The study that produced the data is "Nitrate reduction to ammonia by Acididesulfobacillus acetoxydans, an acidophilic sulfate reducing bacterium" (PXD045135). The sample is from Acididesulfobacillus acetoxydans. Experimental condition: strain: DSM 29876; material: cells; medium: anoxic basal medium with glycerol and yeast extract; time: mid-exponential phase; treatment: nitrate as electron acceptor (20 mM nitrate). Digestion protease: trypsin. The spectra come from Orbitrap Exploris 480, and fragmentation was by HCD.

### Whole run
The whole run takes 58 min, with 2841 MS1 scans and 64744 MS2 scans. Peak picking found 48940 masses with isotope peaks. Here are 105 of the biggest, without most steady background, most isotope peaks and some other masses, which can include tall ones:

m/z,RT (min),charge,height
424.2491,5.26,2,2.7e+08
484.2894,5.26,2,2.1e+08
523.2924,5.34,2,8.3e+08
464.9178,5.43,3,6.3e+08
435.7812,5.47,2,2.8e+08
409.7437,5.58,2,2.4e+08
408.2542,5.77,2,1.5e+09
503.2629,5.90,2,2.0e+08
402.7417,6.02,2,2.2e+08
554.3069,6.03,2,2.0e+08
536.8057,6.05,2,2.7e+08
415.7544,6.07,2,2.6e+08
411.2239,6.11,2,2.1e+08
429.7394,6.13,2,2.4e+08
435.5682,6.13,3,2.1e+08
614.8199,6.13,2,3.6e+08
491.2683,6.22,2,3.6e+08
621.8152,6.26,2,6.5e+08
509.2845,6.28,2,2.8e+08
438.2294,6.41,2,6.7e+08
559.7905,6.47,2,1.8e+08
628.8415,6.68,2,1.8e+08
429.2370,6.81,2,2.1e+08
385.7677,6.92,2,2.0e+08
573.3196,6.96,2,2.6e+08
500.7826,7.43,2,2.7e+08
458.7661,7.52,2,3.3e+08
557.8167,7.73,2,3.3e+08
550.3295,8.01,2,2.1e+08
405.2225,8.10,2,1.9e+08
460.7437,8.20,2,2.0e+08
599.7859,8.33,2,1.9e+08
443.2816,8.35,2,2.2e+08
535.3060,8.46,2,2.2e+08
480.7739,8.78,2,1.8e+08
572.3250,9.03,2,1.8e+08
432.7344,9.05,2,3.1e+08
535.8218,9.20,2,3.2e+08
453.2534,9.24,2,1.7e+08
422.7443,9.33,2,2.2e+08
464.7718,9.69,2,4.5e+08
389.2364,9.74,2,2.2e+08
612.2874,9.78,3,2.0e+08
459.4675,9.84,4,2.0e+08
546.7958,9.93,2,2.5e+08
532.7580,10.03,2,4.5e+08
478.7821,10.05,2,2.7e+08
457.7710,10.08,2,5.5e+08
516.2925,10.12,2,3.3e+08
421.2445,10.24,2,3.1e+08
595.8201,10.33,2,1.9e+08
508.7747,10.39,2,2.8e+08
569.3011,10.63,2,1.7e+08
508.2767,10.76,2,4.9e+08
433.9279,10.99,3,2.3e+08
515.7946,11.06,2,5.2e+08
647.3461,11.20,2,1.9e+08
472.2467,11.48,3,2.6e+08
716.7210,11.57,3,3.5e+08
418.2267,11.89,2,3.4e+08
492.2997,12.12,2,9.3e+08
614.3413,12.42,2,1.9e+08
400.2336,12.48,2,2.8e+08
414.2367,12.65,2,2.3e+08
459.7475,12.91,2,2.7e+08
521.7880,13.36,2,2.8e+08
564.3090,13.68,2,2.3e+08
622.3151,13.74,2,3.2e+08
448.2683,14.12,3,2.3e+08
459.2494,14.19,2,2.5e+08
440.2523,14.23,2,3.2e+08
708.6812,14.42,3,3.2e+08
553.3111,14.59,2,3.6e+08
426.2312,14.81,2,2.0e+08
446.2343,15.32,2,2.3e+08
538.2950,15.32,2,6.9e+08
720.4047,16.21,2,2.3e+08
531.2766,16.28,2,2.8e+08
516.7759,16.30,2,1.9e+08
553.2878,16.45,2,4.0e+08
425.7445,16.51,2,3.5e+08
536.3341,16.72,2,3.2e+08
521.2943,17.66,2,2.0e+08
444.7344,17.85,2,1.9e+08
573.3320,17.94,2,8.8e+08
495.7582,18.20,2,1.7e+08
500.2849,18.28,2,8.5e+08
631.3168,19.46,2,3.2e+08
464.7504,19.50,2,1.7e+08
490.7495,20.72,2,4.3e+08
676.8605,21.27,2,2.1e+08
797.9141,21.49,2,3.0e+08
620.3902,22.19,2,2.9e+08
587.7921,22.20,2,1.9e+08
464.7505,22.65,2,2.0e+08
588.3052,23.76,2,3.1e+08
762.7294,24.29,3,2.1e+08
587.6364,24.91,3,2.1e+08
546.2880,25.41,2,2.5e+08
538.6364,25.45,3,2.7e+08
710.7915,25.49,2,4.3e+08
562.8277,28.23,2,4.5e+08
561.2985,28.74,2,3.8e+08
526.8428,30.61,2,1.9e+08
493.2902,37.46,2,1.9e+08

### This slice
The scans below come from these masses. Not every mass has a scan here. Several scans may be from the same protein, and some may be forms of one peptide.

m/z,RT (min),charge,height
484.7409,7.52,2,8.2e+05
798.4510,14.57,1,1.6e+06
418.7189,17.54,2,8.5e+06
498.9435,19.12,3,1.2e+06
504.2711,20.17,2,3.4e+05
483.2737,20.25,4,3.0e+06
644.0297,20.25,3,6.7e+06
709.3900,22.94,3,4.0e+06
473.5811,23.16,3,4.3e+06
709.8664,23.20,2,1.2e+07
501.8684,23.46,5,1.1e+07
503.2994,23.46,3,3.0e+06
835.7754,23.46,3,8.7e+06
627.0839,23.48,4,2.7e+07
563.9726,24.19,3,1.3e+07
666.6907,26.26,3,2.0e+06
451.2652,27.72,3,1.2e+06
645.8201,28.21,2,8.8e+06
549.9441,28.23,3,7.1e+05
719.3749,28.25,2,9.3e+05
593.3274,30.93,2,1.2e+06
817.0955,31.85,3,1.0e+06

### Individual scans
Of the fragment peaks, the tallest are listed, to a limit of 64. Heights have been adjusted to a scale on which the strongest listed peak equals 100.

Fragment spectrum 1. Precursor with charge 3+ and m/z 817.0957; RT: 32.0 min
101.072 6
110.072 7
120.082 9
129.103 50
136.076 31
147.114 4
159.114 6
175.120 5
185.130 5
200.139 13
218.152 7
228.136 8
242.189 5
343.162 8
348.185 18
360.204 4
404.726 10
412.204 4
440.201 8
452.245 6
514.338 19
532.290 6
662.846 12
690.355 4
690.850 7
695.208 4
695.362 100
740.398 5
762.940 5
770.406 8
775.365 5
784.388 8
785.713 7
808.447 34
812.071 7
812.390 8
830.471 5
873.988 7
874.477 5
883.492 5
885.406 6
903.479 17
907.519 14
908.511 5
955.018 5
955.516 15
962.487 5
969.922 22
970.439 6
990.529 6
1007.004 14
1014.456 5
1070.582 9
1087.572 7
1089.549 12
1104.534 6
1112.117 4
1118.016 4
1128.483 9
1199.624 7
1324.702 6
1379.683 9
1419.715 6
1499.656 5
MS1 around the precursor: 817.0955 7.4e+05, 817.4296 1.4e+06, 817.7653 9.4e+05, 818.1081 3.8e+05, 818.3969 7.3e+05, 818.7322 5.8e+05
Candidate: IKDAVQDIFGYEYVLPTHQGR
Assignment confidence: confident
Could also be: n/a
Labelled peaks:
101.072 6 immonium Q
110.072 7 immonium H
120.082 9 immonium F
129.103 50 n/a
136.076 31 immonium Y
147.114 4 n/a
159.114 6 n/a
175.120 5 y1
185.130 5 n/a
200.139 13 internal VQ-CO
218.152 7 n/a
228.136 8 internal VQ
242.189 5 b2
343.162 8 internal VQD
348.185 18 y6++
360.204 4 y3
404.726 10 y7++
412.204 4 n/a
440.201 8 n/a
452.245 6 n/a
514.338 19 n/a
532.290 6 n/a
662.846 12 n/a
690.355 4 b12++
690.850 7 n/a
695.208 4 n/a
695.362 100 y6
740.398 5 n/a
762.940 5 n/a
770.406 8 b7
775.365 5 y13-NH3++
784.388 8 n/a
785.713 7 n/a
808.447 34 y7
812.071 7 n/a
812.390 8 n/a
830.471 5 n/a
873.988 7 n/a
874.477 5 n/a
883.492 5 b8
885.406 6 n/a
903.479 17 n/a
907.519 14 y8
908.511 5 n/a
955.018 5 n/a
955.516 15 n/a
962.487 5 n/a
969.922 22 n/a
970.439 6 n/a
990.529 6 n/a
1007.004 14 n/a
1014.456 5 n/a
1070.582 9 y9
1087.572 7 b10
1089.549 12 n/a
1104.534 6 y19++
1112.117 4 n/a
1118.016 4 n/a
1128.483 9 n/a
1199.624 7 y10
1324.702 6 n/a
1379.683 9 b12
1419.715 6 y12
1499.656 5 n/a

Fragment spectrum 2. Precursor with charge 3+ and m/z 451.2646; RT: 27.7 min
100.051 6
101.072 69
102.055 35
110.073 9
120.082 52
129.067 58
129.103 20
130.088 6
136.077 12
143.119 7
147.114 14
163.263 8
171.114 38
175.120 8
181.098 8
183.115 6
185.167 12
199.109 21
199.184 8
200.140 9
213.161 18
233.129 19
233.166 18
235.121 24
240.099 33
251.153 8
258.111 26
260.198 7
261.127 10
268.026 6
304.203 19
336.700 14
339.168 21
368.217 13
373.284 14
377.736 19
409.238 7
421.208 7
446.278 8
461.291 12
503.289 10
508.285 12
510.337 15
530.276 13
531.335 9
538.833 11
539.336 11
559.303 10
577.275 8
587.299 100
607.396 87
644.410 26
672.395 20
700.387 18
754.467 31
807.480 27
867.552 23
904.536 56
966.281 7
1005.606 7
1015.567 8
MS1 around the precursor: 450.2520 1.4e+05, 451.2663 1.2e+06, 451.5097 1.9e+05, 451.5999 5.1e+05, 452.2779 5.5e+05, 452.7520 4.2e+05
Candidate: GAEQVLFPHLIK
Assignment confidence: confident
Could also be: n/a
Labelled peaks:
100.051 6 n/a
101.072 69 a2
102.055 35 immonium E
110.073 9 immonium H
120.082 52 immonium F
129.067 58 b2
129.103 20 y1-H2O
130.088 6 y1-NH3
136.077 12 n/a
143.119 7 n/a
147.114 14 y1
163.263 8 n/a
171.114 38 n/a
175.120 8 n/a
181.098 8 n/a
183.115 6 n/a
185.167 12 internal VL-CO
199.109 21 n/a
199.184 8 n/a
200.140 9 n/a
213.161 18 internal VL
233.129 19 n/a
233.166 18 n/a
235.121 24 internal PH
240.099 33 b3-H2O
251.153 8 internal HL
258.111 26 b3
260.198 7 y2
261.127 10 n/a
268.026 6 n/a
304.203 19 y5++
336.700 14 n/a
339.168 21 n/a
368.217 13 n/a
373.284 14 y3
377.736 19 y6++
409.238 7 n/a
421.208 7 n/a
446.278 8 n/a
461.291 12 internal PHLI
503.289 10 n/a
508.285 12 n/a
510.337 15 y4
530.276 13 n/a
531.335 9 n/a
538.833 11 n/a
539.336 11 y9-NH3++
559.303 10 n/a
577.275 8 n/a
587.299 100 n/a
607.396 87 y5
644.410 26 n/a
672.395 20 n/a
700.387 18 n/a
754.467 31 y6
807.480 27 n/a
867.552 23 y7
904.536 56 n/a
966.281 7 n/a
1005.606 7 n/a
1015.567 8 n/a
Probable co-eluting peptide: MRIEGIPTPYLDRLK (4+), giving b4 530.276, b5 587.299, y5 644.410, b6 700.387, y6 807.480, y7 904.536

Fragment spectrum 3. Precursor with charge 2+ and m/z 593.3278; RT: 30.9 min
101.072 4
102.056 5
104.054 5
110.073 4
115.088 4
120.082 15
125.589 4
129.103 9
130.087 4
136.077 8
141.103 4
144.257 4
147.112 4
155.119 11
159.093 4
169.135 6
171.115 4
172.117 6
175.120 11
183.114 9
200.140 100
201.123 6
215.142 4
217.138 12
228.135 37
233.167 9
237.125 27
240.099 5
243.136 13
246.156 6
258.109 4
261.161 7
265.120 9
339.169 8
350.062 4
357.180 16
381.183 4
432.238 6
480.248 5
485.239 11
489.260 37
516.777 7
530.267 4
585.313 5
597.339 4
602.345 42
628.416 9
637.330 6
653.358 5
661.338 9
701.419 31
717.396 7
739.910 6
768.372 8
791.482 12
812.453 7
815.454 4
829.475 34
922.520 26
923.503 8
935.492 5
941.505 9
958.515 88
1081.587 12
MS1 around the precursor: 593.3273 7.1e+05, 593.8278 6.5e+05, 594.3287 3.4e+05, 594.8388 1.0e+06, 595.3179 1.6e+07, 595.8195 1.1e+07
Candidate: NIEQVIGWAR
Assignment confidence: confident
Could also be: n/a
Labelled peaks:
101.072 4 immonium Q
102.056 5 immonium E
104.054 5 n/a
110.073 4 n/a
115.088 4 n/a
120.082 15 n/a
125.589 4 n/a
129.103 9 n/a
130.087 4 n/a
136.077 8 n/a
141.103 4 n/a
144.257 4 n/a
147.112 4 n/a
155.119 11 n/a
159.093 4 immonium W
169.135 6 n/a
171.115 4 internal IG
172.117 6 n/a
175.120 11 y1
183.114 9 n/a
200.140 100 a2
201.123 6 n/a
215.142 4 internal IE-CO
217.138 12 n/a
228.135 37 b2
233.167 9 n/a
237.125 27 n/a
240.099 5 internal EQ-H2O
243.136 13 internal IE
246.156 6 y2
258.109 4 internal EQ
261.161 7 n/a
265.120 9 n/a
339.169 8 b3-H2O
350.062 4 n/a
357.180 16 b3
381.183 4 n/a
432.238 6 y3
480.248 5 n/a
485.239 11 b4
489.260 37 y4
516.777 7 n/a
530.267 4 n/a
585.313 5 y5-NH3
597.339 4 n/a
602.345 42 y5
628.416 9 n/a
637.330 6 n/a
653.358 5 n/a
661.338 9 n/a
701.419 31 y6
717.396 7 n/a
739.910 6 n/a
768.372 8 n/a
791.482 12 n/a
812.453 7 y7-NH3
815.454 4 n/a
829.475 34 y7
922.520 26 n/a
923.503 8 n/a
935.492 5 n/a
941.505 9 n/a
958.515 88 y8
1081.587 12 n/a

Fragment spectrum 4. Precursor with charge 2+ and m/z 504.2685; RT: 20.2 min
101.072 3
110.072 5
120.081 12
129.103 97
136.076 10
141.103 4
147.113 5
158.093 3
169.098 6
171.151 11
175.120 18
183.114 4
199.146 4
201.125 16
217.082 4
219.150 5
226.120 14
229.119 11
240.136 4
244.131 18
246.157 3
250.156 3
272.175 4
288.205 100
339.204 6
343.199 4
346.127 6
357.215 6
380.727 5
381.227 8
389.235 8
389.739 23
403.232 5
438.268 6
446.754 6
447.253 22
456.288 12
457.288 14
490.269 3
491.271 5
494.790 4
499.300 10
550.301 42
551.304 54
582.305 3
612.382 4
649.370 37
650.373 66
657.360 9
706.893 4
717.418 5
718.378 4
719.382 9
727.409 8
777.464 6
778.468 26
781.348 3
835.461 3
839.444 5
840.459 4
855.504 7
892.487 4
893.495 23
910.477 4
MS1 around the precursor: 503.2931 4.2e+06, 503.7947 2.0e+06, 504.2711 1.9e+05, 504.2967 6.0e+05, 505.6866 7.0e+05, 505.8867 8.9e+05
Candidate: PAAVEHLDR
Assignment confidence: fairly confident
Could also be: n/a
Labelled peaks:
101.072 3 n/a
110.072 5 immonium H
120.081 12 n/a
129.103 97 n/a
136.076 10 n/a
141.103 4 a2
147.113 5 n/a
158.093 3 y1-NH3
169.098 6 b2
171.151 11 n/a
175.120 18 y1
183.114 4 n/a
199.146 4 n/a
201.125 16 n/a
217.082 4 n/a
219.150 5 n/a
226.120 14 n/a
229.119 11 n/a
240.136 4 b3
244.131 18 n/a
246.157 3 n/a
250.156 3 n/a
272.175 4 n/a
288.205 100 n/a
339.204 6 b4
343.199 4 n/a
346.127 6 n/a
357.215 6 n/a
380.727 5 n/a
381.227 8 n/a
389.235 8 n/a
389.739 23 n/a
403.232 5 y3
438.268 6 n/a
446.754 6 n/a
447.253 22 n/a
456.288 12 n/a
457.288 14 n/a
490.269 3 n/a
491.271 5 n/a
494.790 4 n/a
499.300 10 n/a
550.301 42 n/a
551.304 54 n/a
582.305 3 n/a
612.382 4 n/a
649.370 37 n/a
650.373 66 n/a
657.360 9 n/a
706.893 4 n/a
717.418 5 n/a
718.378 4 n/a
719.382 9 n/a
727.409 8 n/a
777.464 6 n/a
778.468 26 n/a
781.348 3 n/a
835.461 3 n/a
839.444 5 y7
840.459 4 n/a
855.504 7 n/a
892.487 4 n/a
893.495 23 n/a
910.477 4 y8

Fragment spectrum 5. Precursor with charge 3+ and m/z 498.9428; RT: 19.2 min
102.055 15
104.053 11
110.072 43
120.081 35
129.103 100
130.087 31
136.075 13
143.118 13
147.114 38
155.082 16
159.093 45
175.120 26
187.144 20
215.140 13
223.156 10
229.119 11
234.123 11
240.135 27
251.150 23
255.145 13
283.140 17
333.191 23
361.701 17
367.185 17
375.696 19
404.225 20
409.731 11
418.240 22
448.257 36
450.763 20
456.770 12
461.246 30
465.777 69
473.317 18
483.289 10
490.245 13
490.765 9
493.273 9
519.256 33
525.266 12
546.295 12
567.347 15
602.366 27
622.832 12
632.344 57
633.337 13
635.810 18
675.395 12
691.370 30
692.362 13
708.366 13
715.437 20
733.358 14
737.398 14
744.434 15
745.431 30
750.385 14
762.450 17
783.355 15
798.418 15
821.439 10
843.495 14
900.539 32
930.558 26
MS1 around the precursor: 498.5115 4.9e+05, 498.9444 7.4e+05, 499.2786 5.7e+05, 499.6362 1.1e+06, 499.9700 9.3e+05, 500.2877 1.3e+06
Candidate: LHKNQEILDAWK
Assignment confidence: confident
Could also be: n/a
Labelled peaks:
102.055 15 immonium E
104.053 11 n/a
110.072 43 immonium H
120.081 35 n/a
129.103 100 y1-H2O
130.087 31 y1-NH3
136.075 13 n/a
143.118 13 n/a
147.114 38 y1
155.082 16 n/a
159.093 45 immonium W
175.120 26 n/a
187.144 20 n/a
215.140 13 n/a
223.156 10 a2
229.119 11 n/a
234.123 11 n/a
240.135 27 n/a
251.150 23 b2
255.145 13 n/a
283.140 17 n/a
333.191 23 y2
361.701 17 n/a
367.185 17 b6-NH3++
375.696 19 b6++
404.225 20 y3
409.731 11 n/a
418.240 22 n/a
448.257 36 n/a
450.763 20 n/a
456.770 12 n/a
461.246 30 y11+++
465.777 69 n/a
473.317 18 n/a
483.289 10 n/a
490.245 13 n/a
490.765 9 n/a
493.273 9 parent-NH3+++
519.256 33 y4
525.266 12 n/a
546.295 12 b9++
567.347 15 n/a
602.366 27 n/a
622.832 12 y10++
632.344 57 y5
633.337 13 n/a
635.810 18 n/a
675.395 12 n/a
691.370 30 y11++
692.362 13 n/a
708.366 13 n/a
715.437 20 n/a
733.358 14 b6-NH3
737.398 14 n/a
744.434 15 n/a
745.431 30 y6
750.385 14 b6
762.450 17 n/a
783.355 15 n/a
798.418 15 n/a
821.439 10 n/a
843.495 14 n/a
900.539 32 n/a
930.558 26 n/a

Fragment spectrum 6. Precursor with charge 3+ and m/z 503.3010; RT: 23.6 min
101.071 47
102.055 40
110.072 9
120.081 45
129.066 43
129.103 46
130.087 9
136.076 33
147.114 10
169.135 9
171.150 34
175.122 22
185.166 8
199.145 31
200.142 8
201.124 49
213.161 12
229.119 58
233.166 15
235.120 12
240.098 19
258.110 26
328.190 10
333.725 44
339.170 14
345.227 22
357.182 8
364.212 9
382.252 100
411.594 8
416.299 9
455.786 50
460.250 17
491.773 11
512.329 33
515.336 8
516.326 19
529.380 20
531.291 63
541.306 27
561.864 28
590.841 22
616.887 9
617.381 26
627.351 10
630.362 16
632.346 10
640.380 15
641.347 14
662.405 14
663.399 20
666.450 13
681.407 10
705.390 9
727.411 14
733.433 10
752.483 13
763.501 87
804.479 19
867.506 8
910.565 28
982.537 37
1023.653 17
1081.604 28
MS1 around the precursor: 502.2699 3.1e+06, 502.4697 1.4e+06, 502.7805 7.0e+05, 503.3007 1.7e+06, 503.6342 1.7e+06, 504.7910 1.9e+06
Relative to scan 2, this peptide measures about 156.11 Da heavier. Recurring here: that scan's b2 and b3. Shifted by that mass, divided by the ion's charge: that scan's y2 to 416.299 (y3 here), y3 to 529.380 (y4 here), y4 to 666.450 (y5 here), y5 to 763.501 (y6 here), y5++ to 382.252 (y6++ here).
Candidate: GAEQVLFPHLIKR
Assignment confidence: confident
Could also be: n/a
Labelled peaks:
101.071 47 a2
102.055 40 immonium E
110.072 9 immonium H
120.081 45 immonium F
129.066 43 b2
129.103 46 n/a
130.087 9 n/a
136.076 33 n/a
147.114 10 n/a
169.135 9 n/a
171.150 34 n/a
175.122 22 y1
185.166 8 internal VL-CO
199.145 31 n/a
200.142 8 y3-NH3++
201.124 49 n/a
213.161 12 internal VL
229.119 58 n/a
233.166 15 n/a
235.120 12 internal PH
240.098 19 b3-H2O
258.110 26 b3
328.190 10 n/a
333.725 44 y5++
339.170 14 n/a
345.227 22 n/a
357.182 8 n/a
364.212 9 n/a
382.252 100 y6++
411.594 8 n/a
416.299 9 y3
455.786 50 y7++
460.250 17 n/a
491.773 11 n/a
512.329 33 y8++
515.336 8 n/a
516.326 19 n/a
529.380 20 y4
531.291 63 n/a
541.306 27 n/a
561.864 28 y9++
590.841 22 n/a
616.887 9 n/a
617.381 26 y10-NH3++
627.351 10 n/a
630.362 16 n/a
632.346 10 n/a
640.380 15 n/a
641.347 14 n/a
662.405 14 n/a
663.399 20 n/a
666.450 13 y5
681.407 10 y11-H2O++
705.390 9 n/a
727.411 14 n/a
733.433 10 n/a
752.483 13 n/a
763.501 87 y6
804.479 19 n/a
867.506 8 n/a
910.565 28 y7
982.537 37 n/a
1023.653 17 y8
1081.604 28 n/a
Probable co-eluting peptide: VEVVVDDGIAHVKK (3+), giving y1 147.114, b2 229.119, b3 328.190, y7 752.483, y8 867.506, y9 982.537, y10 1081.604

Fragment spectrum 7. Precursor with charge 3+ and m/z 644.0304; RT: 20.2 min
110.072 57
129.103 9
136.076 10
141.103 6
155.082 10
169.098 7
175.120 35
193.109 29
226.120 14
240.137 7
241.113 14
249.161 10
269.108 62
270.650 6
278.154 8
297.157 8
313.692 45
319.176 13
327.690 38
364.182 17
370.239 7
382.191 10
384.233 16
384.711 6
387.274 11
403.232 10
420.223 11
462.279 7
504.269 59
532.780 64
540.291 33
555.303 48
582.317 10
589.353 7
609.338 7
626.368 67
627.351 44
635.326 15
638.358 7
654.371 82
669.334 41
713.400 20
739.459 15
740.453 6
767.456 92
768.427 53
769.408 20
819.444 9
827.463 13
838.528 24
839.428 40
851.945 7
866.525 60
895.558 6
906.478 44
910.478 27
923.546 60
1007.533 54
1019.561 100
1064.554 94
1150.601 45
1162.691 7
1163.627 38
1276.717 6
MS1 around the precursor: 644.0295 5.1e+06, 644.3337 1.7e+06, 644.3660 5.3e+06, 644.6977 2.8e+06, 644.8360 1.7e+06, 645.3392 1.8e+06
Against scan 4, this peptide measures about 922.55 Da heavier. Shared peaks include scan 4's y1, y3 and y8.
Candidate: IRGNNVLVGPAAVEHLDR
Assignment confidence: confident
Could also be: n/a
Labelled peaks:
110.072 57 immonium H
129.103 9 n/a
136.076 10 n/a
141.103 6 internal PA-CO
155.082 10 internal GP
169.098 7 internal PA
175.120 35 y1
193.109 29 n/a
226.120 14 internal GPA
240.137 7 internal PAA
241.113 14 n/a
249.161 10 n/a
269.108 62 n/a
270.650 6 y4++
278.154 8 b5++
297.157 8 internal GPAA
313.692 45 n/a
319.176 13 b6-NH3++
327.690 38 b6++
364.182 17 n/a
370.239 7 n/a
382.191 10 n/a
384.233 16 b7++
384.711 6 n/a
387.274 11 n/a
403.232 10 y3
420.223 11 y7++
462.279 7 b9++
504.269 59 y9++
532.780 64 y10++
540.291 33 y4
555.303 48 b5
582.317 10 y11++
589.353 7 n/a
609.338 7 n/a
626.368 67 n/a
627.351 44 n/a
635.326 15 n/a
638.358 7 parent-NH3+++
654.371 82 b6
669.334 41 y5
713.400 20 n/a
739.459 15 a7
740.453 6 n/a
767.456 92 b7
768.427 53 n/a
769.408 20 n/a
819.444 9 n/a
827.463 13 n/a
838.528 24 a8
839.428 40 n/a
851.945 7 n/a
866.525 60 b8
895.558 6 a9
906.478 44 n/a
910.478 27 y8
923.546 60 b9
1007.533 54 y9
1019.561 100 n/a
1064.554 94 y10
1150.601 45 n/a
1162.691 7 n/a
1163.627 38 y11
1276.717 6 y12
Probable co-eluting peptide: HMLSTEAVMLR (2+), giving b2 269.108, b3 382.191, y5 589.353, y7 819.444, y8 906.478, y9 1019.561, y10 1150.601

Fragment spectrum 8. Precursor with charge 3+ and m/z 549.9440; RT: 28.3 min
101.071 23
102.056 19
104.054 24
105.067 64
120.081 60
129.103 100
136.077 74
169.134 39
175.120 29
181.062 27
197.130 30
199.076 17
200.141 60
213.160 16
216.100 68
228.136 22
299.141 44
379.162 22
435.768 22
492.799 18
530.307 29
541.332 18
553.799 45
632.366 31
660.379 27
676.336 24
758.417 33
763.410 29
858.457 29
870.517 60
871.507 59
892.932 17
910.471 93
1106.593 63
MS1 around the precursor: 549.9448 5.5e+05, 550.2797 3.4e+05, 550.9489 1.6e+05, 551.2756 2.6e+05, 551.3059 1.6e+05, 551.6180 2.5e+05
Candidate: SQYYPVFMDLKEK
Assignment confidence: confident
Could also be: n/a
Labelled peaks:
101.071 23 immonium Q
102.056 19 immonium E
104.054 24 immonium M
105.067 64 n/a
120.081 60 immonium F
129.103 100 y1-H2O
136.077 74 immonium Y
169.134 39 n/a
175.120 29 n/a
181.062 27 n/a
197.130 30 n/a
199.076 17 n/a
200.141 60 n/a
213.160 16 n/a
216.100 68 b2
228.136 22 n/a
299.141 44 n/a
379.162 22 b3
435.768 22 n/a
492.799 18 n/a
530.307 29 n/a
541.332 18 n/a
553.799 45 y9++
632.366 31 y5
660.379 27 n/a
676.336 24 n/a
758.417 33 n/a
763.410 29 y6
858.457 29 n/a
870.517 60 n/a
871.507 59 n/a
892.932 17 n/a
910.471 93 y7
1106.593 63 y9

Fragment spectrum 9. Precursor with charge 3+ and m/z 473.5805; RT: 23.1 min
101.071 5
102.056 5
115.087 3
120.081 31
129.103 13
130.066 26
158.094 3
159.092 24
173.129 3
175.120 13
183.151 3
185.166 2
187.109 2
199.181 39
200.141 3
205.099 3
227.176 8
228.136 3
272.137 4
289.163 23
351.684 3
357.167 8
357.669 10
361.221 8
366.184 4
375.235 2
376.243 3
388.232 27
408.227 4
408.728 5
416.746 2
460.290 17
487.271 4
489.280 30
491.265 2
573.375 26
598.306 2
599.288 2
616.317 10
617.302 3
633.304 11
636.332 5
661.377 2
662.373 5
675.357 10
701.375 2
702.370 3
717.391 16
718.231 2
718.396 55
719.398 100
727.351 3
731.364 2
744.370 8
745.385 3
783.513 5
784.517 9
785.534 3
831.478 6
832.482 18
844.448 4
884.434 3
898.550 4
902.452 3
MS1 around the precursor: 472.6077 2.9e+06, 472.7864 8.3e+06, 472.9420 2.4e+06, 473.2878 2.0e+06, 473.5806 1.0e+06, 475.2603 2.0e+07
Candidate: KMNLEQWTVGGR
Assignment confidence: confident
Could also be: n/a
Labelled peaks:
101.071 5 immonium Q
102.056 5 immonium E
115.087 3 n/a
120.081 31 n/a
129.103 13 n/a
130.066 26 n/a
158.094 3 y1-NH3
159.092 24 immonium W
173.129 3 n/a
175.120 13 y1
183.151 3 n/a
185.166 2 n/a
187.109 2 n/a
199.181 39 n/a
200.141 3 n/a
205.099 3 n/a
227.176 8 n/a
228.136 3 n/a
272.137 4 y3-NH3
289.163 23 y3
351.684 3 n/a
357.167 8 n/a
357.669 10 n/a
361.221 8 n/a
366.184 4 n/a
375.235 2 n/a
376.243 3 n/a
388.232 27 y4
408.227 4 n/a
408.728 5 n/a
416.746 2 n/a
460.290 17 n/a
487.271 4 b4
489.280 30 y5
491.265 2 n/a
573.375 26 n/a
598.306 2 b5-H2O
599.288 2 b5-NH3
616.317 10 b5
617.302 3 n/a
633.304 11 n/a
636.332 5 n/a
661.377 2 n/a
662.373 5 n/a
675.357 10 y6
701.375 2 n/a
702.370 3 n/a
717.391 16 n/a
718.231 2 n/a
718.396 55 n/a
719.398 100 n/a
727.351 3 b6-NH3
731.364 2 n/a
744.370 8 b6
745.385 3 n/a
783.513 5 n/a
784.517 9 n/a
785.534 3 n/a
831.478 6 n/a
832.482 18 n/a
844.448 4 n/a
884.434 3 n/a
898.550 4 n/a
902.452 3 n/a

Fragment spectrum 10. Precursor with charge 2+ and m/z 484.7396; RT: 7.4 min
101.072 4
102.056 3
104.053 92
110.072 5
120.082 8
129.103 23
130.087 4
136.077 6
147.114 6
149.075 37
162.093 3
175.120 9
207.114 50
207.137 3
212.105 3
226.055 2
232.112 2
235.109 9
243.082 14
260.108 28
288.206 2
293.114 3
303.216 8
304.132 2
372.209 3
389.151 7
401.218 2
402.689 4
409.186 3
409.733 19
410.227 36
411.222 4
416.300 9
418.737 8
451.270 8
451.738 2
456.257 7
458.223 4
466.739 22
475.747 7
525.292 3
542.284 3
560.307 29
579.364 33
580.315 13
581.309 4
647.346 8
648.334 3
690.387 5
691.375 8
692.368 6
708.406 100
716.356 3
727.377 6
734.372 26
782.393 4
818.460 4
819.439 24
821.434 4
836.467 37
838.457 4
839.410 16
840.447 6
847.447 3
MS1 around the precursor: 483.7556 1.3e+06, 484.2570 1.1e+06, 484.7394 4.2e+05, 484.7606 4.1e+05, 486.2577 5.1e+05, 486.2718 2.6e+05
Candidate: SFSSPGTTGK
Assignment confidence: fairly confident
Could also be: n/a
Labelled peaks:
101.072 4 n/a
102.056 3 n/a
104.053 92 n/a
110.072 5 n/a
120.082 8 immonium F
129.103 23 y1-H2O
130.087 4 y1-NH3
136.077 6 n/a
147.114 6 y1
149.075 37 n/a
162.093 3 n/a
175.120 9 n/a
207.114 50 a2
207.137 3 n/a
212.105 3 n/a
226.055 2 n/a
232.112 2 n/a
235.109 9 b2
243.082 14 n/a
260.108 28 n/a
288.206 2 n/a
293.114 3 n/a
303.216 8 n/a
304.132 2 b3-H2O
372.209 3 n/a
389.151 7 n/a
401.218 2 n/a
402.689 4 n/a
409.186 3 n/a
409.733 19 n/a
410.227 36 n/a
411.222 4 n/a
416.300 9 n/a
418.737 8 n/a
451.270 8 n/a
451.738 2 n/a
456.257 7 n/a
458.223 4 n/a
466.739 22 n/a
475.747 7 n/a
525.292 3 n/a
542.284 3 n/a
560.307 29 y6
579.364 33 n/a
580.315 13 n/a
581.309 4 n/a
647.346 8 y7
648.334 3 n/a
690.387 5 n/a
691.375 8 n/a
692.368 6 n/a
708.406 100 n/a
716.356 3 y8-H2O
727.377 6 n/a
734.372 26 y8
782.393 4 n/a
818.460 4 n/a
819.439 24 n/a
821.434 4 n/a
836.467 37 n/a
838.457 4 n/a
839.410 16 n/a
840.447 6 n/a
847.447 3 n/a
Probable co-eluting peptide: MQEYIRK (2+), giving b2 260.108, y2 303.216, b3 389.151, y3 416.300, y4 579.364, y5 708.406, y6 836.467

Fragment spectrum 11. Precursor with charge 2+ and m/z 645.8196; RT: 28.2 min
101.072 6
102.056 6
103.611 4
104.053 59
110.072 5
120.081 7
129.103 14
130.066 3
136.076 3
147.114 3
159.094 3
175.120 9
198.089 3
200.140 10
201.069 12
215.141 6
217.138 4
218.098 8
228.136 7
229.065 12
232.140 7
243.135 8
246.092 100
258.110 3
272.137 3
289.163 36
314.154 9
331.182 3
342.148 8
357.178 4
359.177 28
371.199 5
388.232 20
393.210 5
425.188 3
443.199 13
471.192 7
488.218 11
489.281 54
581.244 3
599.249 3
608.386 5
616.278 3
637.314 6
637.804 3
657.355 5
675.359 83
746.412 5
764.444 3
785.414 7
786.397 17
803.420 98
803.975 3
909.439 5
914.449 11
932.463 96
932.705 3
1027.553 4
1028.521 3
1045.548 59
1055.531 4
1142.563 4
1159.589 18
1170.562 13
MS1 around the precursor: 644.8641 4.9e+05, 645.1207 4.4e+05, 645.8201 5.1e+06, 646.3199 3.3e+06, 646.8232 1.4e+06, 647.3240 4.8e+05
Relative to scan 9, the neutral mass is about 128.10 Da lighter. Shared peaks include scan 9's y1, y3, y4, y5 and y6. Shifted by that mass: scan 9's b4 to 359.177 (b3 here), b5 to 488.218 (b4 here), b6 to 616.278 (b5 here).
Candidate: MNLEQWTVGGR
Assignment confidence: confident
Could also be: n/a
Labelled peaks:
101.072 6 immonium Q
102.056 6 immonium E
103.611 4 n/a
104.053 59 immonium M
110.072 5 n/a
120.081 7 n/a
129.103 14 n/a
130.066 3 n/a
136.076 3 n/a
147.114 3 n/a
159.094 3 immonium W
175.120 9 y1
198.089 3 n/a
200.140 10 internal NL-CO
201.069 12 n/a
215.141 6 internal LE-CO
217.138 4 n/a
218.098 8 a2
228.136 7 internal NL
229.065 12 b2-NH3
232.140 7 y2
243.135 8 internal LE
246.092 100 b2
258.110 3 internal EQ
272.137 3 y3-NH3
289.163 36 y3
314.154 9 n/a
331.182 3 a3
342.148 8 b3-NH3
357.178 4 internal NLE
359.177 28 b3
371.199 5 n/a
388.232 20 y4
393.210 5 y7-H2O++
425.188 3 n/a
443.199 13 n/a
471.192 7 b4-NH3
488.218 11 b4
489.281 54 y5
581.244 3 n/a
599.249 3 b5-NH3
608.386 5 n/a
616.278 3 b5
637.314 6 n/a
637.804 3 n/a
657.355 5 y6-H2O
675.359 83 y6
746.412 5 n/a
764.444 3 n/a
785.414 7 y7-H2O
786.397 17 y7-NH3
803.420 98 y7
803.975 3 n/a
909.439 5 n/a
914.449 11 y8-H2O
932.463 96 y8
932.705 3 n/a
1027.553 4 n/a
1028.521 3 y9-NH3
1045.548 59 y9
1055.531 4 n/a
1142.563 4 y10-NH3
1159.589 18 y10
1170.562 13 n/a

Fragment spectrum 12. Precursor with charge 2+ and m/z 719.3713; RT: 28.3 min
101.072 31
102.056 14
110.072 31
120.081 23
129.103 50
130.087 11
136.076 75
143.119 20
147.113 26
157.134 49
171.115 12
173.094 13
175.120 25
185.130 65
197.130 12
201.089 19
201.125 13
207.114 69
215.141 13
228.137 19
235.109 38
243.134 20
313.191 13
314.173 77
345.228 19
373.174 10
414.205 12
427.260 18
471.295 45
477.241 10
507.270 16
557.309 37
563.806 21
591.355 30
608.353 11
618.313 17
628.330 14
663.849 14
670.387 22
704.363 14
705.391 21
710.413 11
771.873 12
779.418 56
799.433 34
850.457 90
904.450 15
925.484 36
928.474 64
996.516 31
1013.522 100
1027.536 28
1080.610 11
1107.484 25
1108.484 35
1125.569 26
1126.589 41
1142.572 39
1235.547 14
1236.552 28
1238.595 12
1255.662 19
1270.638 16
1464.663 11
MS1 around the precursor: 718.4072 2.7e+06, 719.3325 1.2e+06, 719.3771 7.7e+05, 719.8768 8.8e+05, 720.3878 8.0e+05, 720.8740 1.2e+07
Candidate: ALQEAGYNPFSLK
Assignment confidence: fairly confident
Could also be: n/a
Labelled peaks:
101.072 31 immonium Q
102.056 14 immonium E
110.072 31 n/a
120.081 23 immonium F
129.103 50 y1-H2O
130.087 11 y1-NH3
136.076 75 immonium Y
143.119 20 n/a
147.113 26 y1
157.134 49 a2
171.115 12 n/a
173.094 13 n/a
175.120 25 n/a
185.130 65 b2
197.130 12 n/a
201.089 19 n/a
201.125 13 n/a
207.114 69 n/a
215.141 13 n/a
228.137 19 n/a
235.109 38 n/a
243.134 20 n/a
313.191 13 b3
314.173 77 n/a
345.228 19 n/a
373.174 10 n/a
414.205 12 n/a
427.260 18 n/a
471.295 45 n/a
477.241 10 n/a
507.270 16 n/a
557.309 37 n/a
563.806 21 n/a
591.355 30 y5
608.353 11 n/a
618.313 17 y11-H2O++
628.330 14 n/a
663.849 14 n/a
670.387 22 n/a
704.363 14 n/a
705.391 21 y6
710.413 11 n/a
771.873 12 n/a
779.418 56 n/a
799.433 34 n/a
850.457 90 y7-H2O
904.450 15 n/a
925.484 36 y8
928.474 64 n/a
996.516 31 y9
1013.522 100 n/a
1027.536 28 n/a
1080.610 11 n/a
1107.484 25 n/a
1108.484 35 n/a
1125.569 26 y10
1126.589 41 n/a
1142.572 39 n/a
1235.547 14 n/a
1236.552 28 n/a
1238.595 12 n/a
1255.662 19 n/a
1270.638 16 n/a
1464.663 11 n/a

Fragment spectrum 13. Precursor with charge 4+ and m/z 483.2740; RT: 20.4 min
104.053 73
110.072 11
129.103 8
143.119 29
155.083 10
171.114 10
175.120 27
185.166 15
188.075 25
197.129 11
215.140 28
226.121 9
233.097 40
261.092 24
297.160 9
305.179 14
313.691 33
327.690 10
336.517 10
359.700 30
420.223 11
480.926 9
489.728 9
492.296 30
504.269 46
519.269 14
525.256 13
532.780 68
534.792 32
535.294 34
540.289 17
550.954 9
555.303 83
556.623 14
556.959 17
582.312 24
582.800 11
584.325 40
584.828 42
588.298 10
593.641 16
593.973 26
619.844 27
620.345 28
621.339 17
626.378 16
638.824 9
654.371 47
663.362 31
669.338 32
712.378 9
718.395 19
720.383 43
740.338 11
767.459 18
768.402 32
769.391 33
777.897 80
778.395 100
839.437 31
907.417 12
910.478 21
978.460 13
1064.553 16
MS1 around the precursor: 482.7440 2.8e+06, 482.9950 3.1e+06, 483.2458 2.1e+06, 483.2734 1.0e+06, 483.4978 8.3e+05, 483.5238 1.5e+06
The same neutral mass as scan 7, in a different charge state and at about the same time. Recurring here: scan 7's y4, y5, y7++, y8, y9++, y10, y10++ and y11++.
Candidate: IRGNNVLVGPAAVEHLDR
Assignment confidence: confident
Could also be: n/a
Labelled peaks:
104.053 73 n/a
110.072 11 immonium H
129.103 8 n/a
143.119 29 n/a
155.083 10 n/a
171.114 10 n/a
175.120 27 y1
185.166 15 n/a
188.075 25 n/a
197.129 11 n/a
215.140 28 n/a
226.121 9 internal GPA
233.097 40 n/a
261.092 24 n/a
297.160 9 internal GPAA
305.179 14 n/a
313.691 33 n/a
327.690 10 b6++
336.517 10 y9+++
359.700 30 n/a
420.223 11 y7++
480.926 9 n/a
489.728 9 n/a
492.296 30 n/a
504.269 46 y9++
519.269 14 n/a
525.256 13 n/a
532.780 68 y10++
534.792 32 n/a
535.294 34 y15+++
540.289 17 y4
550.954 9 n/a
555.303 83 b5
556.623 14 n/a
556.959 17 n/a
582.312 24 y11++
582.800 11 n/a
584.325 40 n/a
584.828 42 n/a
588.298 10 n/a
593.641 16 n/a
593.973 26 n/a
619.844 27 n/a
620.345 28 n/a
621.339 17 n/a
626.378 16 a6
638.824 9 n/a
654.371 47 b6
663.362 31 n/a
669.338 32 y5
712.378 9 n/a
718.395 19 n/a
720.383 43 n/a
740.338 11 n/a
767.459 18 b7
768.402 32 y6
769.391 33 n/a
777.897 80 n/a
778.395 100 n/a
839.437 31 y7
907.417 12 n/a
910.478 21 y8
978.460 13 n/a
1064.553 16 y10

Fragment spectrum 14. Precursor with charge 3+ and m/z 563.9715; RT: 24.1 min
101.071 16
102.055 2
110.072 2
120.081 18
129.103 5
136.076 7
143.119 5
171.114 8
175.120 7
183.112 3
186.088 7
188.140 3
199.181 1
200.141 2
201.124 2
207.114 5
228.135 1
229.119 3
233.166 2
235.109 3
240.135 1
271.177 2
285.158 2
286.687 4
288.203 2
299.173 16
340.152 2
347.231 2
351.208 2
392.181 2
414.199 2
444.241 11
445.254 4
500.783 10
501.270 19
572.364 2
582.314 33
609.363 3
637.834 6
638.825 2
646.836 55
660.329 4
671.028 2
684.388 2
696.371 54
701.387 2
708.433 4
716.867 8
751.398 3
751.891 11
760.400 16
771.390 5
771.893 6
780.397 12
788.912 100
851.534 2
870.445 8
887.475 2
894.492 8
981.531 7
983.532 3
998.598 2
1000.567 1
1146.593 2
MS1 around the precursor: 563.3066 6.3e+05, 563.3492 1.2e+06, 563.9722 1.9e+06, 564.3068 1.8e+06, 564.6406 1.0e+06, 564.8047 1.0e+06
Candidate: IGQVEYLGEELRQR
Assignment confidence: confident
Could also be: n/a
Labelled peaks:
101.071 16 immonium Q
102.055 2 immonium E
110.072 2 n/a
120.081 18 n/a
129.103 5 n/a
136.076 7 immonium Y
143.119 5 a2
171.114 8 b2
175.120 7 y1
183.112 3 n/a
186.088 7 internal GQ
188.140 3 n/a
199.181 1 n/a
200.141 2 internal QV-CO
201.124 2 internal VE-CO
207.114 5 n/a
228.135 1 internal QV
229.119 3 internal VE
233.166 2 n/a
235.109 3 n/a
240.135 1 n/a
271.177 2 a3
285.158 2 internal GQV
286.687 4 y4++
288.203 2 n/a
299.173 16 b3
340.152 2 n/a
347.231 2 n/a
351.208 2 y5++
392.181 2 internal VEY
414.199 2 internal GQVE
444.241 11 y7++
445.254 4 n/a
500.783 10 y8++
501.270 19 n/a
572.364 2 y4
582.314 33 y9++
609.363 3 n/a
637.834 6 y10-H2O++
638.825 2 n/a
646.836 55 y10++
660.329 4 n/a
671.028 2 n/a
684.388 2 y5-NH3
696.371 54 y11++
701.387 2 n/a
708.433 4 n/a
716.867 8 n/a
751.398 3 y12-H2O++
751.891 11 y12-NH3++
760.400 16 y12++
771.390 5 n/a
771.893 6 n/a
780.397 12 y13-NH3++
788.912 100 y13++
851.534 2 n/a
870.445 8 y7-NH3
887.475 2 y7
894.492 8 n/a
981.531 7 n/a
983.532 3 y8-NH3
998.598 2 n/a
1000.567 1 y8
1146.593 2 y9-NH3
Probable co-eluting peptide: FSGEVYVLSK (2+), giving b2 235.109, y3 347.231, y5 609.363, y6 708.433, y8 894.492, y9 981.531

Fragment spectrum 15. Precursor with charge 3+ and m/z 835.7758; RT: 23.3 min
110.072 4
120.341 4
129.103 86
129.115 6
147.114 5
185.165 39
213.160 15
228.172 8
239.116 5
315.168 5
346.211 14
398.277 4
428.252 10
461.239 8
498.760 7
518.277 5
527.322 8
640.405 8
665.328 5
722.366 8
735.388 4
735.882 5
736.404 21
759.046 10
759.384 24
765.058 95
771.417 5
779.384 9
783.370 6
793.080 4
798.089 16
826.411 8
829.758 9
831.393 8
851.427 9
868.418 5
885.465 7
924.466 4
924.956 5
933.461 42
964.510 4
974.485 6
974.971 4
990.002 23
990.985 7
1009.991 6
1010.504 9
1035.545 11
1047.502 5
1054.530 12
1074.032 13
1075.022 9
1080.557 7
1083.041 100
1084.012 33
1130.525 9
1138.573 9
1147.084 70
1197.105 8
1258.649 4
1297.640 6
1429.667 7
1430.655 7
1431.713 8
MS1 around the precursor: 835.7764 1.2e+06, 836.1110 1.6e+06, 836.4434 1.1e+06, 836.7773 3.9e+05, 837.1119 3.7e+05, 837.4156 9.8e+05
Candidate: IVKGEIPAREDFDALDFKDAQK
Assignment confidence: confident
Could also be: n/a
Labelled peaks:
110.072 4 n/a
120.341 4 n/a
129.103 86 y1-H2O
129.115 6 immonium R
147.114 5 y1
185.165 39 a2
213.160 15 b2
228.172 8 internal VK
239.116 5 n/a
315.168 5 internal KGE
346.211 14 y3
398.277 4 b4
428.252 10 internal KGEI
461.239 8 y4
498.760 7 n/a
518.277 5 y9++
527.322 8 b5
640.405 8 b6
665.328 5 n/a
722.366 8 n/a
735.388 4 n/a
735.882 5 b13++
736.404 21 y6
759.046 10 n/a
759.384 24 n/a
765.058 95 y20+++
771.417 5 n/a
779.384 9 n/a
783.370 6 n/a
793.080 4 n/a
798.089 16 n/a
826.411 8 n/a
829.758 9 n/a
831.393 8 n/a
851.427 9 y7
868.418 5 n/a
885.465 7 b16++
924.466 4 y16-H2O++
924.956 5 y16-NH3++
933.461 42 y16++
964.510 4 y8
974.485 6 n/a
974.971 4 n/a
990.002 23 y17++
990.985 7 n/a
1009.991 6 n/a
1010.504 9 n/a
1035.545 11 y9
1047.502 5 n/a
1054.530 12 y18++
1074.032 13 y19-H2O++
1075.022 9 n/a
1080.557 7 b19++
1083.041 100 y19++
1084.012 33 n/a
1130.525 9 n/a
1138.573 9 y20-NH3++
1147.084 70 y20++
1197.105 8 n/a
1258.649 4 n/a
1297.640 6 y11
1429.667 7 n/a
1430.655 7 n/a
1431.713 8 n/a

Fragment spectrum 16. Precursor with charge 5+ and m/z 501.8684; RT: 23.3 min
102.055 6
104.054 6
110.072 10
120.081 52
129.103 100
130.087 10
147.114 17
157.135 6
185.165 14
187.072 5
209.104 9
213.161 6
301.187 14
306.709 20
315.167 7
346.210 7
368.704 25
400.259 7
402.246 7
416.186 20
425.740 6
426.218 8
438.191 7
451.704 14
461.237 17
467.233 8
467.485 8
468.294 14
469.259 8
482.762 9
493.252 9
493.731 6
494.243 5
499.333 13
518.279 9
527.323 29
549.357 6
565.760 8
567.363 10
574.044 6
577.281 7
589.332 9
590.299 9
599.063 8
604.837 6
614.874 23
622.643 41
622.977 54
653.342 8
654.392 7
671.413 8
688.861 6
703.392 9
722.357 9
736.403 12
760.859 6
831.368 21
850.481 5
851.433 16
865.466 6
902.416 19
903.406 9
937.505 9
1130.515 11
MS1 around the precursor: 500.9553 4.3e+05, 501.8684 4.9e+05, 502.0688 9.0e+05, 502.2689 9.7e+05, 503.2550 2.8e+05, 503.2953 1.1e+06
The same neutral mass as scan 15, in a different charge state and at about the same time. Shared peaks include that scan's b2, b5, y1, y3, y4, y6, y7 and y9++.
Candidate: IVKGEIPAREDFDALDFKDAQK
Assignment confidence: confident
Could also be: n/a
Labelled peaks:
102.055 6 immonium E
104.054 6 n/a
110.072 10 n/a
120.081 52 immonium F
129.103 100 y1-H2O
130.087 10 y1-NH3
147.114 17 y1
157.135 6 n/a
185.165 14 a2
187.072 5 n/a
209.104 9 n/a
213.161 6 b2
301.187 14 n/a
306.709 20 n/a
315.167 7 internal KGE
346.210 7 y3
368.704 25 y6++
400.259 7 n/a
402.246 7 n/a
416.186 20 n/a
425.740 6 n/a
426.218 8 y7++
438.191 7 n/a
451.704 14 n/a
461.237 17 y4
467.233 8 n/a
467.485 8 n/a
468.294 14 n/a
469.259 8 n/a
482.762 9 y8++
493.252 9 n/a
493.731 6 n/a
494.243 5 n/a
499.333 13 n/a
518.279 9 y9++
527.323 29 b5
549.357 6 n/a
565.760 8 n/a
567.363 10 n/a
574.044 6 n/a
577.281 7 n/a
589.332 9 y5
590.299 9 y15+++
599.063 8 n/a
604.837 6 b11++
614.874 23 n/a
622.643 41 y16+++
622.977 54 y16+++ M+1
653.342 8 n/a
654.392 7 n/a
671.413 8 n/a
688.861 6 n/a
703.392 9 n/a
722.357 9 y19+++
736.403 12 y6
760.859 6 n/a
831.368 21 n/a
850.481 5 n/a
851.433 16 y7
865.466 6 n/a
902.416 19 n/a
903.406 9 n/a
937.505 9 n/a
1130.515 11 n/a

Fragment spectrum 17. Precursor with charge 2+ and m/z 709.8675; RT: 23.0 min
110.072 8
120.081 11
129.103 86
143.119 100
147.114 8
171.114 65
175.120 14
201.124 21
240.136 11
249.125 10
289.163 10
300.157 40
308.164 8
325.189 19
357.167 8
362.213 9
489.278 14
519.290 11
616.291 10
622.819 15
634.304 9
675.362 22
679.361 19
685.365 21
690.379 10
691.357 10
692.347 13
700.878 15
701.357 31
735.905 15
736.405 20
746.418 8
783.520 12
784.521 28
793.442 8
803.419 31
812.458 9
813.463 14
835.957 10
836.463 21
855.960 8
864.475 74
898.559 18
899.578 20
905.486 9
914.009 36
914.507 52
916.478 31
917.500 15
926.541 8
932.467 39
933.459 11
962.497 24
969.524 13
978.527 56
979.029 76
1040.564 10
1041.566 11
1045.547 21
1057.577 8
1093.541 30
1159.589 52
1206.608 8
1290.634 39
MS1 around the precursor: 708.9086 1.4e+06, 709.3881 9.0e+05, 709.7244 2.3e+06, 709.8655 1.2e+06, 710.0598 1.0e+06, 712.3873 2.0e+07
The same neutral mass as scan 9, at another charge and at about the same time. Recurring here: that scan's y1, y3, y5 and y6.
Candidate: KMNLEQWTVGGR
Assignment confidence: confident
Could also be: n/a
Labelled peaks:
110.072 8 n/a
120.081 11 n/a
129.103 86 n/a
143.119 100 n/a
147.114 8 n/a
171.114 65 n/a
175.120 14 y1
201.124 21 n/a
240.136 11 n/a
249.125 10 n/a
289.163 10 y3
300.157 40 n/a
308.164 8 n/a
325.189 19 n/a
357.167 8 n/a
362.213 9 n/a
489.278 14 y5
519.290 11 n/a
616.291 10 n/a
622.819 15 b11++
634.304 9 n/a
675.362 22 y6
679.361 19 n/a
685.365 21 n/a
690.379 10 n/a
691.357 10 n/a
692.347 13 n/a
700.878 15 n/a
701.357 31 parent-NH3++
735.905 15 n/a
736.405 20 n/a
746.418 8 n/a
783.520 12 n/a
784.521 28 n/a
793.442 8 n/a
803.419 31 y7
812.458 9 n/a
813.463 14 n/a
835.957 10 n/a
836.463 21 n/a
855.960 8 n/a
864.475 74 n/a
898.559 18 n/a
899.578 20 n/a
905.486 9 n/a
914.009 36 n/a
914.507 52 n/a
916.478 31 n/a
917.500 15 n/a
926.541 8 n/a
932.467 39 y8
933.459 11 n/a
962.497 24 n/a
969.524 13 n/a
978.527 56 n/a
979.029 76 n/a
1040.564 10 n/a
1041.566 11 n/a
1045.547 21 y9
1057.577 8 n/a
1093.541 30 n/a
1159.589 52 y10
1206.608 8 n/a
1290.634 39 y11

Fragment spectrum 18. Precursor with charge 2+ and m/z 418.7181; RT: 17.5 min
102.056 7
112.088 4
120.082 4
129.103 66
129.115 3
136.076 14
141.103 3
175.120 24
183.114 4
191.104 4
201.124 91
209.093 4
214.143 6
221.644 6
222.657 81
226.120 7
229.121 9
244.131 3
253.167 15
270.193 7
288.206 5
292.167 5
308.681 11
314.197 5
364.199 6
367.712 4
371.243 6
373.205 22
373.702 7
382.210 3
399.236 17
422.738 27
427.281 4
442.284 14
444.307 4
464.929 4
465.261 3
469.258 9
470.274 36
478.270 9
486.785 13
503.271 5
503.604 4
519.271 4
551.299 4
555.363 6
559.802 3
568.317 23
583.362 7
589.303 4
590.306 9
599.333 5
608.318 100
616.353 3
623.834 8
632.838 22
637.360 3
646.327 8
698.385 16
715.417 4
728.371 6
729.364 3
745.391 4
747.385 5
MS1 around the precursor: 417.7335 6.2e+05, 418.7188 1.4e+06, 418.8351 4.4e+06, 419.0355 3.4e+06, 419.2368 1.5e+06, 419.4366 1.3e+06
Candidate: DLGRFGTA
Assignment confidence: fairly confident
Could also be: n/a
Labelled peaks:
102.056 7 n/a
112.088 4 immonium R-NH3
120.082 4 immonium F
129.103 66 n/a
129.115 3 immonium R
136.076 14 n/a
141.103 3 n/a
175.120 24 n/a
183.114 4 n/a
191.104 4 y2
201.124 91 a2
209.093 4 n/a
214.143 6 n/a
221.644 6 n/a
222.657 81 n/a
226.120 7 n/a
229.121 9 b2
244.131 3 n/a
253.167 15 n/a
270.193 7 n/a
288.206 5 n/a
292.167 5 n/a
308.681 11 n/a
314.197 5 n/a
364.199 6 n/a
367.712 4 n/a
371.243 6 n/a
373.205 22 n/a
373.702 7 n/a
382.210 3 n/a
399.236 17 n/a
422.738 27 n/a
427.281 4 n/a
442.284 14 n/a
444.307 4 n/a
464.929 4 n/a
465.261 3 n/a
469.258 9 n/a
470.274 36 n/a
478.270 9 n/a
486.785 13 n/a
503.271 5 n/a
503.604 4 n/a
519.271 4 n/a
551.299 4 y5
555.363 6 n/a
559.802 3 n/a
568.317 23 n/a
583.362 7 n/a
589.303 4 b5
590.306 9 y6-H2O
599.333 5 n/a
608.318 100 y6
616.353 3 n/a
623.834 8 n/a
632.838 22 n/a
637.360 3 n/a
646.327 8 b6
698.385 16 n/a
715.417 4 n/a
728.371 6 n/a
729.364 3 b7-H2O
745.391 4 n/a
747.385 5 b7

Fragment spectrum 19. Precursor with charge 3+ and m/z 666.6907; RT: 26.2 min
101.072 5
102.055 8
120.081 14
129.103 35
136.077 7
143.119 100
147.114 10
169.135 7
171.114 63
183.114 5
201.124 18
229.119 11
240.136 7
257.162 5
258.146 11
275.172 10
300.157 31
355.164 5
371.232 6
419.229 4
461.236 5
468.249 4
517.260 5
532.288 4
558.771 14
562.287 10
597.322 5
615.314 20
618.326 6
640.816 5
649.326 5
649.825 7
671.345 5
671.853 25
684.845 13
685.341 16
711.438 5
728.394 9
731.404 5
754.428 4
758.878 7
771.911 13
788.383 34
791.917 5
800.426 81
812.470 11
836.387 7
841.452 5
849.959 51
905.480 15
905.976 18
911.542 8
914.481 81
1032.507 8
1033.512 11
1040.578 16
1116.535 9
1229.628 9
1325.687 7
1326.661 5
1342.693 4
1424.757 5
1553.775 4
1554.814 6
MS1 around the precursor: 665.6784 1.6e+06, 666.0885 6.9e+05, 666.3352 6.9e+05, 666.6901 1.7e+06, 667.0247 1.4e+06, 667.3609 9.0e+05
Candidate: AVEVGSLLLGRDPETGEQK
Assignment confidence: confident
Could also be: n/a
Labelled peaks:
101.072 5 immonium Q
102.055 8 immonium E
120.081 14 n/a
129.103 35 y1-H2O
136.077 7 n/a
143.119 100 a2
147.114 10 y1
169.135 7 n/a
171.114 63 b2
183.114 5 internal SL-H2O
201.124 18 internal SL
229.119 11 internal VE
240.136 7 n/a
257.162 5 y2-H2O
258.146 11 y2-NH3
275.172 10 y2
300.157 31 b3
355.164 5 n/a
371.232 6 internal GSLL
419.229 4 n/a
461.236 5 y4
468.249 4 n/a
517.260 5 n/a
532.288 4 n/a
558.771 14 y10++
562.287 10 y5
597.322 5 n/a
615.314 20 y11++
618.326 6 n/a
640.816 5 n/a
649.326 5 n/a
649.825 7 n/a
671.345 5 n/a
671.853 25 y12++
684.845 13 n/a
685.341 16 n/a
711.438 5 n/a
728.394 9 y13++
731.404 5 n/a
754.428 4 n/a
758.878 7 n/a
771.911 13 y14++
788.383 34 y7
791.917 5 y15-NH3++
800.426 81 y15++
812.470 11 n/a
836.387 7 n/a
841.452 5 y16-NH3++
849.959 51 y16++
905.480 15 y17-H2O++
905.976 18 y17-NH3++
911.542 8 n/a
914.481 81 y17++
1032.507 8 n/a
1033.512 11 n/a
1040.578 16 n/a
1116.535 9 y10
1229.628 9 y11
1325.687 7 y12-NH3
1326.661 5 n/a
1342.693 4 y12
1424.757 5 n/a
1553.775 4 n/a
1554.814 6 n/a

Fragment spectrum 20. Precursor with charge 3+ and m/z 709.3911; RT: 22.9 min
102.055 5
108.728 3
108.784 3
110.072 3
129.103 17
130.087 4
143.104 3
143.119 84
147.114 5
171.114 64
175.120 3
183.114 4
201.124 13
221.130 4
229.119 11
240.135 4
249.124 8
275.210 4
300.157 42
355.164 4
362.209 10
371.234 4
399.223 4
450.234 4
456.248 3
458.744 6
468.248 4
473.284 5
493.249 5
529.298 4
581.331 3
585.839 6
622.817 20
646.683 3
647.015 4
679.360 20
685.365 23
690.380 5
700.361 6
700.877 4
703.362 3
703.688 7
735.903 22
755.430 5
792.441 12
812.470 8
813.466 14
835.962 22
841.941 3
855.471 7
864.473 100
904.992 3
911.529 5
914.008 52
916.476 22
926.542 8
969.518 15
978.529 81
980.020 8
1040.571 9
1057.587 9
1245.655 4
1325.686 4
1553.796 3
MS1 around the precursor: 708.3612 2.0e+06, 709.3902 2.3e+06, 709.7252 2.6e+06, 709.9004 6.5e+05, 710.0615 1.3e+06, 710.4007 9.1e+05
Compared with scan 19, the neutral mass is about 128.10 Da heavier. The peaks in common include scan 19's b2, b3 and y1. Moved by the same mass, divided by the ion's charge: that scan's y5 to 690.380 (y6 here), y7 to 916.476 (y8 here), y10++ to 622.817 (y11++ here), y11++ to 679.360 (y12++ here), y12++ to 735.903 (y13++ here).
Candidate: AVEVGSLLLGRDPETGEQKK
Assignment confidence: confident
Could also be: n/a
Labelled peaks:
102.055 5 immonium E
108.728 3 n/a
108.784 3 n/a
110.072 3 n/a
129.103 17 y1-H2O
130.087 4 y1-NH3
143.104 3 n/a
143.119 84 a2
147.114 5 y1
171.114 64 b2
175.120 3 n/a
183.114 4 internal SL-H2O
201.124 13 internal SL
221.130 4 n/a
229.119 11 internal VE
240.135 4 n/a
249.124 8 n/a
275.210 4 y2
300.157 42 b3
355.164 4 n/a
362.209 10 n/a
371.234 4 a4
399.223 4 b4
450.234 4 y8-NH3++
456.248 3 b5
458.744 6 y8++
468.248 4 n/a
473.284 5 n/a
493.249 5 n/a
529.298 4 n/a
581.331 3 n/a
585.839 6 n/a
622.817 20 y11++
646.683 3 n/a
647.015 4 n/a
679.360 20 y12++
685.365 23 n/a
690.380 5 y6
700.361 6 n/a
700.877 4 n/a
703.362 3 n/a
703.688 7 n/a
735.903 22 y13++
755.430 5 n/a
792.441 12 y14++
812.470 8 n/a
813.466 14 n/a
835.962 22 y15++
841.941 3 n/a
855.471 7 y16-H2O++
864.473 100 y16++
904.992 3 y17-H2O++
911.529 5 n/a
914.008 52 y17++
916.476 22 y8
926.542 8 n/a
969.518 15 y18-H2O++
978.529 81 y18++
980.020 8 n/a
1040.571 9 n/a
1057.587 9 n/a
1245.655 4 n/a
1325.686 4 n/a
1553.796 3 n/a
Probable co-eluting peptide: TFIMLKPDAVQR (2+), giving y1 175.120, b2 249.124, b3 362.209, y4 473.284, b4 493.249, y6 685.365, y7 813.466, y8 926.542, y9 1057.587

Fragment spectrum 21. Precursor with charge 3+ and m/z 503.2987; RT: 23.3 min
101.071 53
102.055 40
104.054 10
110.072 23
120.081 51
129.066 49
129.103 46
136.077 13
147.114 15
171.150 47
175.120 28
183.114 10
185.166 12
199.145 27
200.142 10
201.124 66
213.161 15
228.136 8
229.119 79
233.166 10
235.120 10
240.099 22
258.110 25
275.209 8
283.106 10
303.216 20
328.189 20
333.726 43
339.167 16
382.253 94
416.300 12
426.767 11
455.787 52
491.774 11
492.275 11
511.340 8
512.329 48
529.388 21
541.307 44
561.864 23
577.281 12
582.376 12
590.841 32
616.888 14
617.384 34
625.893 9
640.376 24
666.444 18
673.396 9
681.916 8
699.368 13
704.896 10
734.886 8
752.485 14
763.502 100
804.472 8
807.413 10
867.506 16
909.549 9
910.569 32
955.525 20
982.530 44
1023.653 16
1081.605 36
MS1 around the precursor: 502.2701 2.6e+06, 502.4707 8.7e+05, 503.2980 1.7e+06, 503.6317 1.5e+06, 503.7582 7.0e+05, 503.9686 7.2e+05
Same precursor as scan 6 and at about the same time. Recurring here: scan 6's y5++, y6, y6++, y7, y7++, y8, y8++ and y9++.
Candidate: GAEQVLFPHLIKR
Assignment confidence: confident
Could also be: n/a
Labelled peaks:
101.071 53 a2
102.055 40 immonium E
104.054 10 n/a
110.072 23 immonium H
120.081 51 immonium F
129.066 49 b2
129.103 46 n/a
136.077 13 n/a
147.114 15 n/a
171.150 47 n/a
175.120 28 y1
183.114 10 n/a
185.166 12 internal VL-CO
199.145 27 n/a
200.142 10 y3-NH3++
201.124 66 n/a
213.161 15 internal VL
228.136 8 internal QV
229.119 79 n/a
233.166 10 n/a
235.120 10 internal PH
240.099 22 b3-H2O
258.110 25 b3
275.209 8 n/a
283.106 10 n/a
303.216 20 y2
328.189 20 n/a
333.726 43 y5++
339.167 16 n/a
382.253 94 y6++
416.300 12 y3
426.767 11 n/a
455.787 52 y7++
491.774 11 n/a
492.275 11 n/a
511.340 8 n/a
512.329 48 y8++
529.388 21 y4
541.307 44 n/a
561.864 23 y9++
577.281 12 n/a
582.376 12 n/a
590.841 32 n/a
616.888 14 n/a
617.384 34 y10-NH3++
625.893 9 y10++
640.376 24 n/a
666.444 18 y5
673.396 9 n/a
681.916 8 n/a
699.368 13 n/a
704.896 10 n/a
734.886 8 n/a
752.485 14 n/a
763.502 100 y6
804.472 8 n/a
807.413 10 n/a
867.506 16 n/a
909.549 9 n/a
910.569 32 y7
955.525 20 n/a
982.530 44 n/a
1023.653 16 y8
1081.605 36 n/a
Probable co-eluting peptide: VEVVVDDGIAHVKK (3+), giving y1 147.114, b2 229.119, y2 275.209, b3 328.189, y4 511.340, y5 582.376, y7 752.485, y8 867.506, y9 982.530, y10 1081.605

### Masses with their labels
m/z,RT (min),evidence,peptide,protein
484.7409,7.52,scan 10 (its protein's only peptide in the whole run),SFSSPGTTGK,DUF5317 domain-containing protein (A0A8S0WDT2) (rests on one peptide)
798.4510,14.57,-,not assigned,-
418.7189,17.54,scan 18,DLGRFGTA,Na+/solute symporter (A0A8S0Y034)
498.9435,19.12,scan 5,LHKNQEILDAWK,Uncharacterized protein (A0A8S0XAB8)
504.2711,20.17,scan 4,PAAVEHLDR,Uncharacterized protein (A0A8S0XAB8)
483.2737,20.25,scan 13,IRGNNVLVGPAAVEHLDR,Uncharacterized protein (A0A8S0XAB8)
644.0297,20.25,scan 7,IRGNNVLVGPAAVEHLDR,Uncharacterized protein (A0A8S0XAB8)
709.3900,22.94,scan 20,AVEVGSLLLGRDPETGEQKK,tnaA
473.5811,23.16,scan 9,KMNLEQWTVGGR,Na+/solute symporter (A0A8S0Y034)
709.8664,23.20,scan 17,KMNLEQWTVGGR,Na+/solute symporter (A0A8S0Y034)
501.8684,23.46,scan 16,IVKGEIPAREDFDALDFKDAQK,Uncharacterized protein (A0A8S0XAB8)
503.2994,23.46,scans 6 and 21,GAEQVLFPHLIKR,tnaA
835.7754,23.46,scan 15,IVKGEIPAREDFDALDFKDAQK,Uncharacterized protein (A0A8S0XAB8)
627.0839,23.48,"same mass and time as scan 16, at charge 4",IVKGEIPAREDFDALDFKDAQK,Uncharacterized protein (A0A8S0XAB8)
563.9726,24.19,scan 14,IGQVEYLGEELRQR,tnaA
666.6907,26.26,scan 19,AVEVGSLLLGRDPETGEQK,tnaA
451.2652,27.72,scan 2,GAEQVLFPHLIK,tnaA
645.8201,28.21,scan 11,MNLEQWTVGGR,Na+/solute symporter (A0A8S0Y034)
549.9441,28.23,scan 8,SQYYPVFMDLKEK,precorrin-2 dehydrogenase (A0A8S0XXH9)
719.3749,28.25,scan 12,ALQEAGYNPFSLK,tnaA
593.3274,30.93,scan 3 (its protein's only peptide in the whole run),NIEQVIGWAR,PF07287 protein (A0A8S0Y4W7) (rests on one peptide)
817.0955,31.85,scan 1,IKDAVQDIFGYEYVLPTHQGR,tnaA

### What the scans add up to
- Scans 1, 2, 6, 12, 14, 19, 20 and 21: 7 peptides of Tryptophanase (tnaA, A0A8S0VXQ2). These scans cover residues 27-39, 80-113, 321-334 and 380-399 of its 459 residues.
- Scans 4, 5, 7, 13, 15 and 16: 4 peptides of Uncharacterized protein (DEACI_0292, A0A8S0XAB8). These scans cover residues 74-95, 103-114 and 132-149 of its 220 residues.
- Scans 9, 11, 17 and 18: 3 peptides of Na+/solute symporter (DEACI_0804, A0A8S0Y034). These scans cover residues 27-38 and 485-492 of its 493 residues.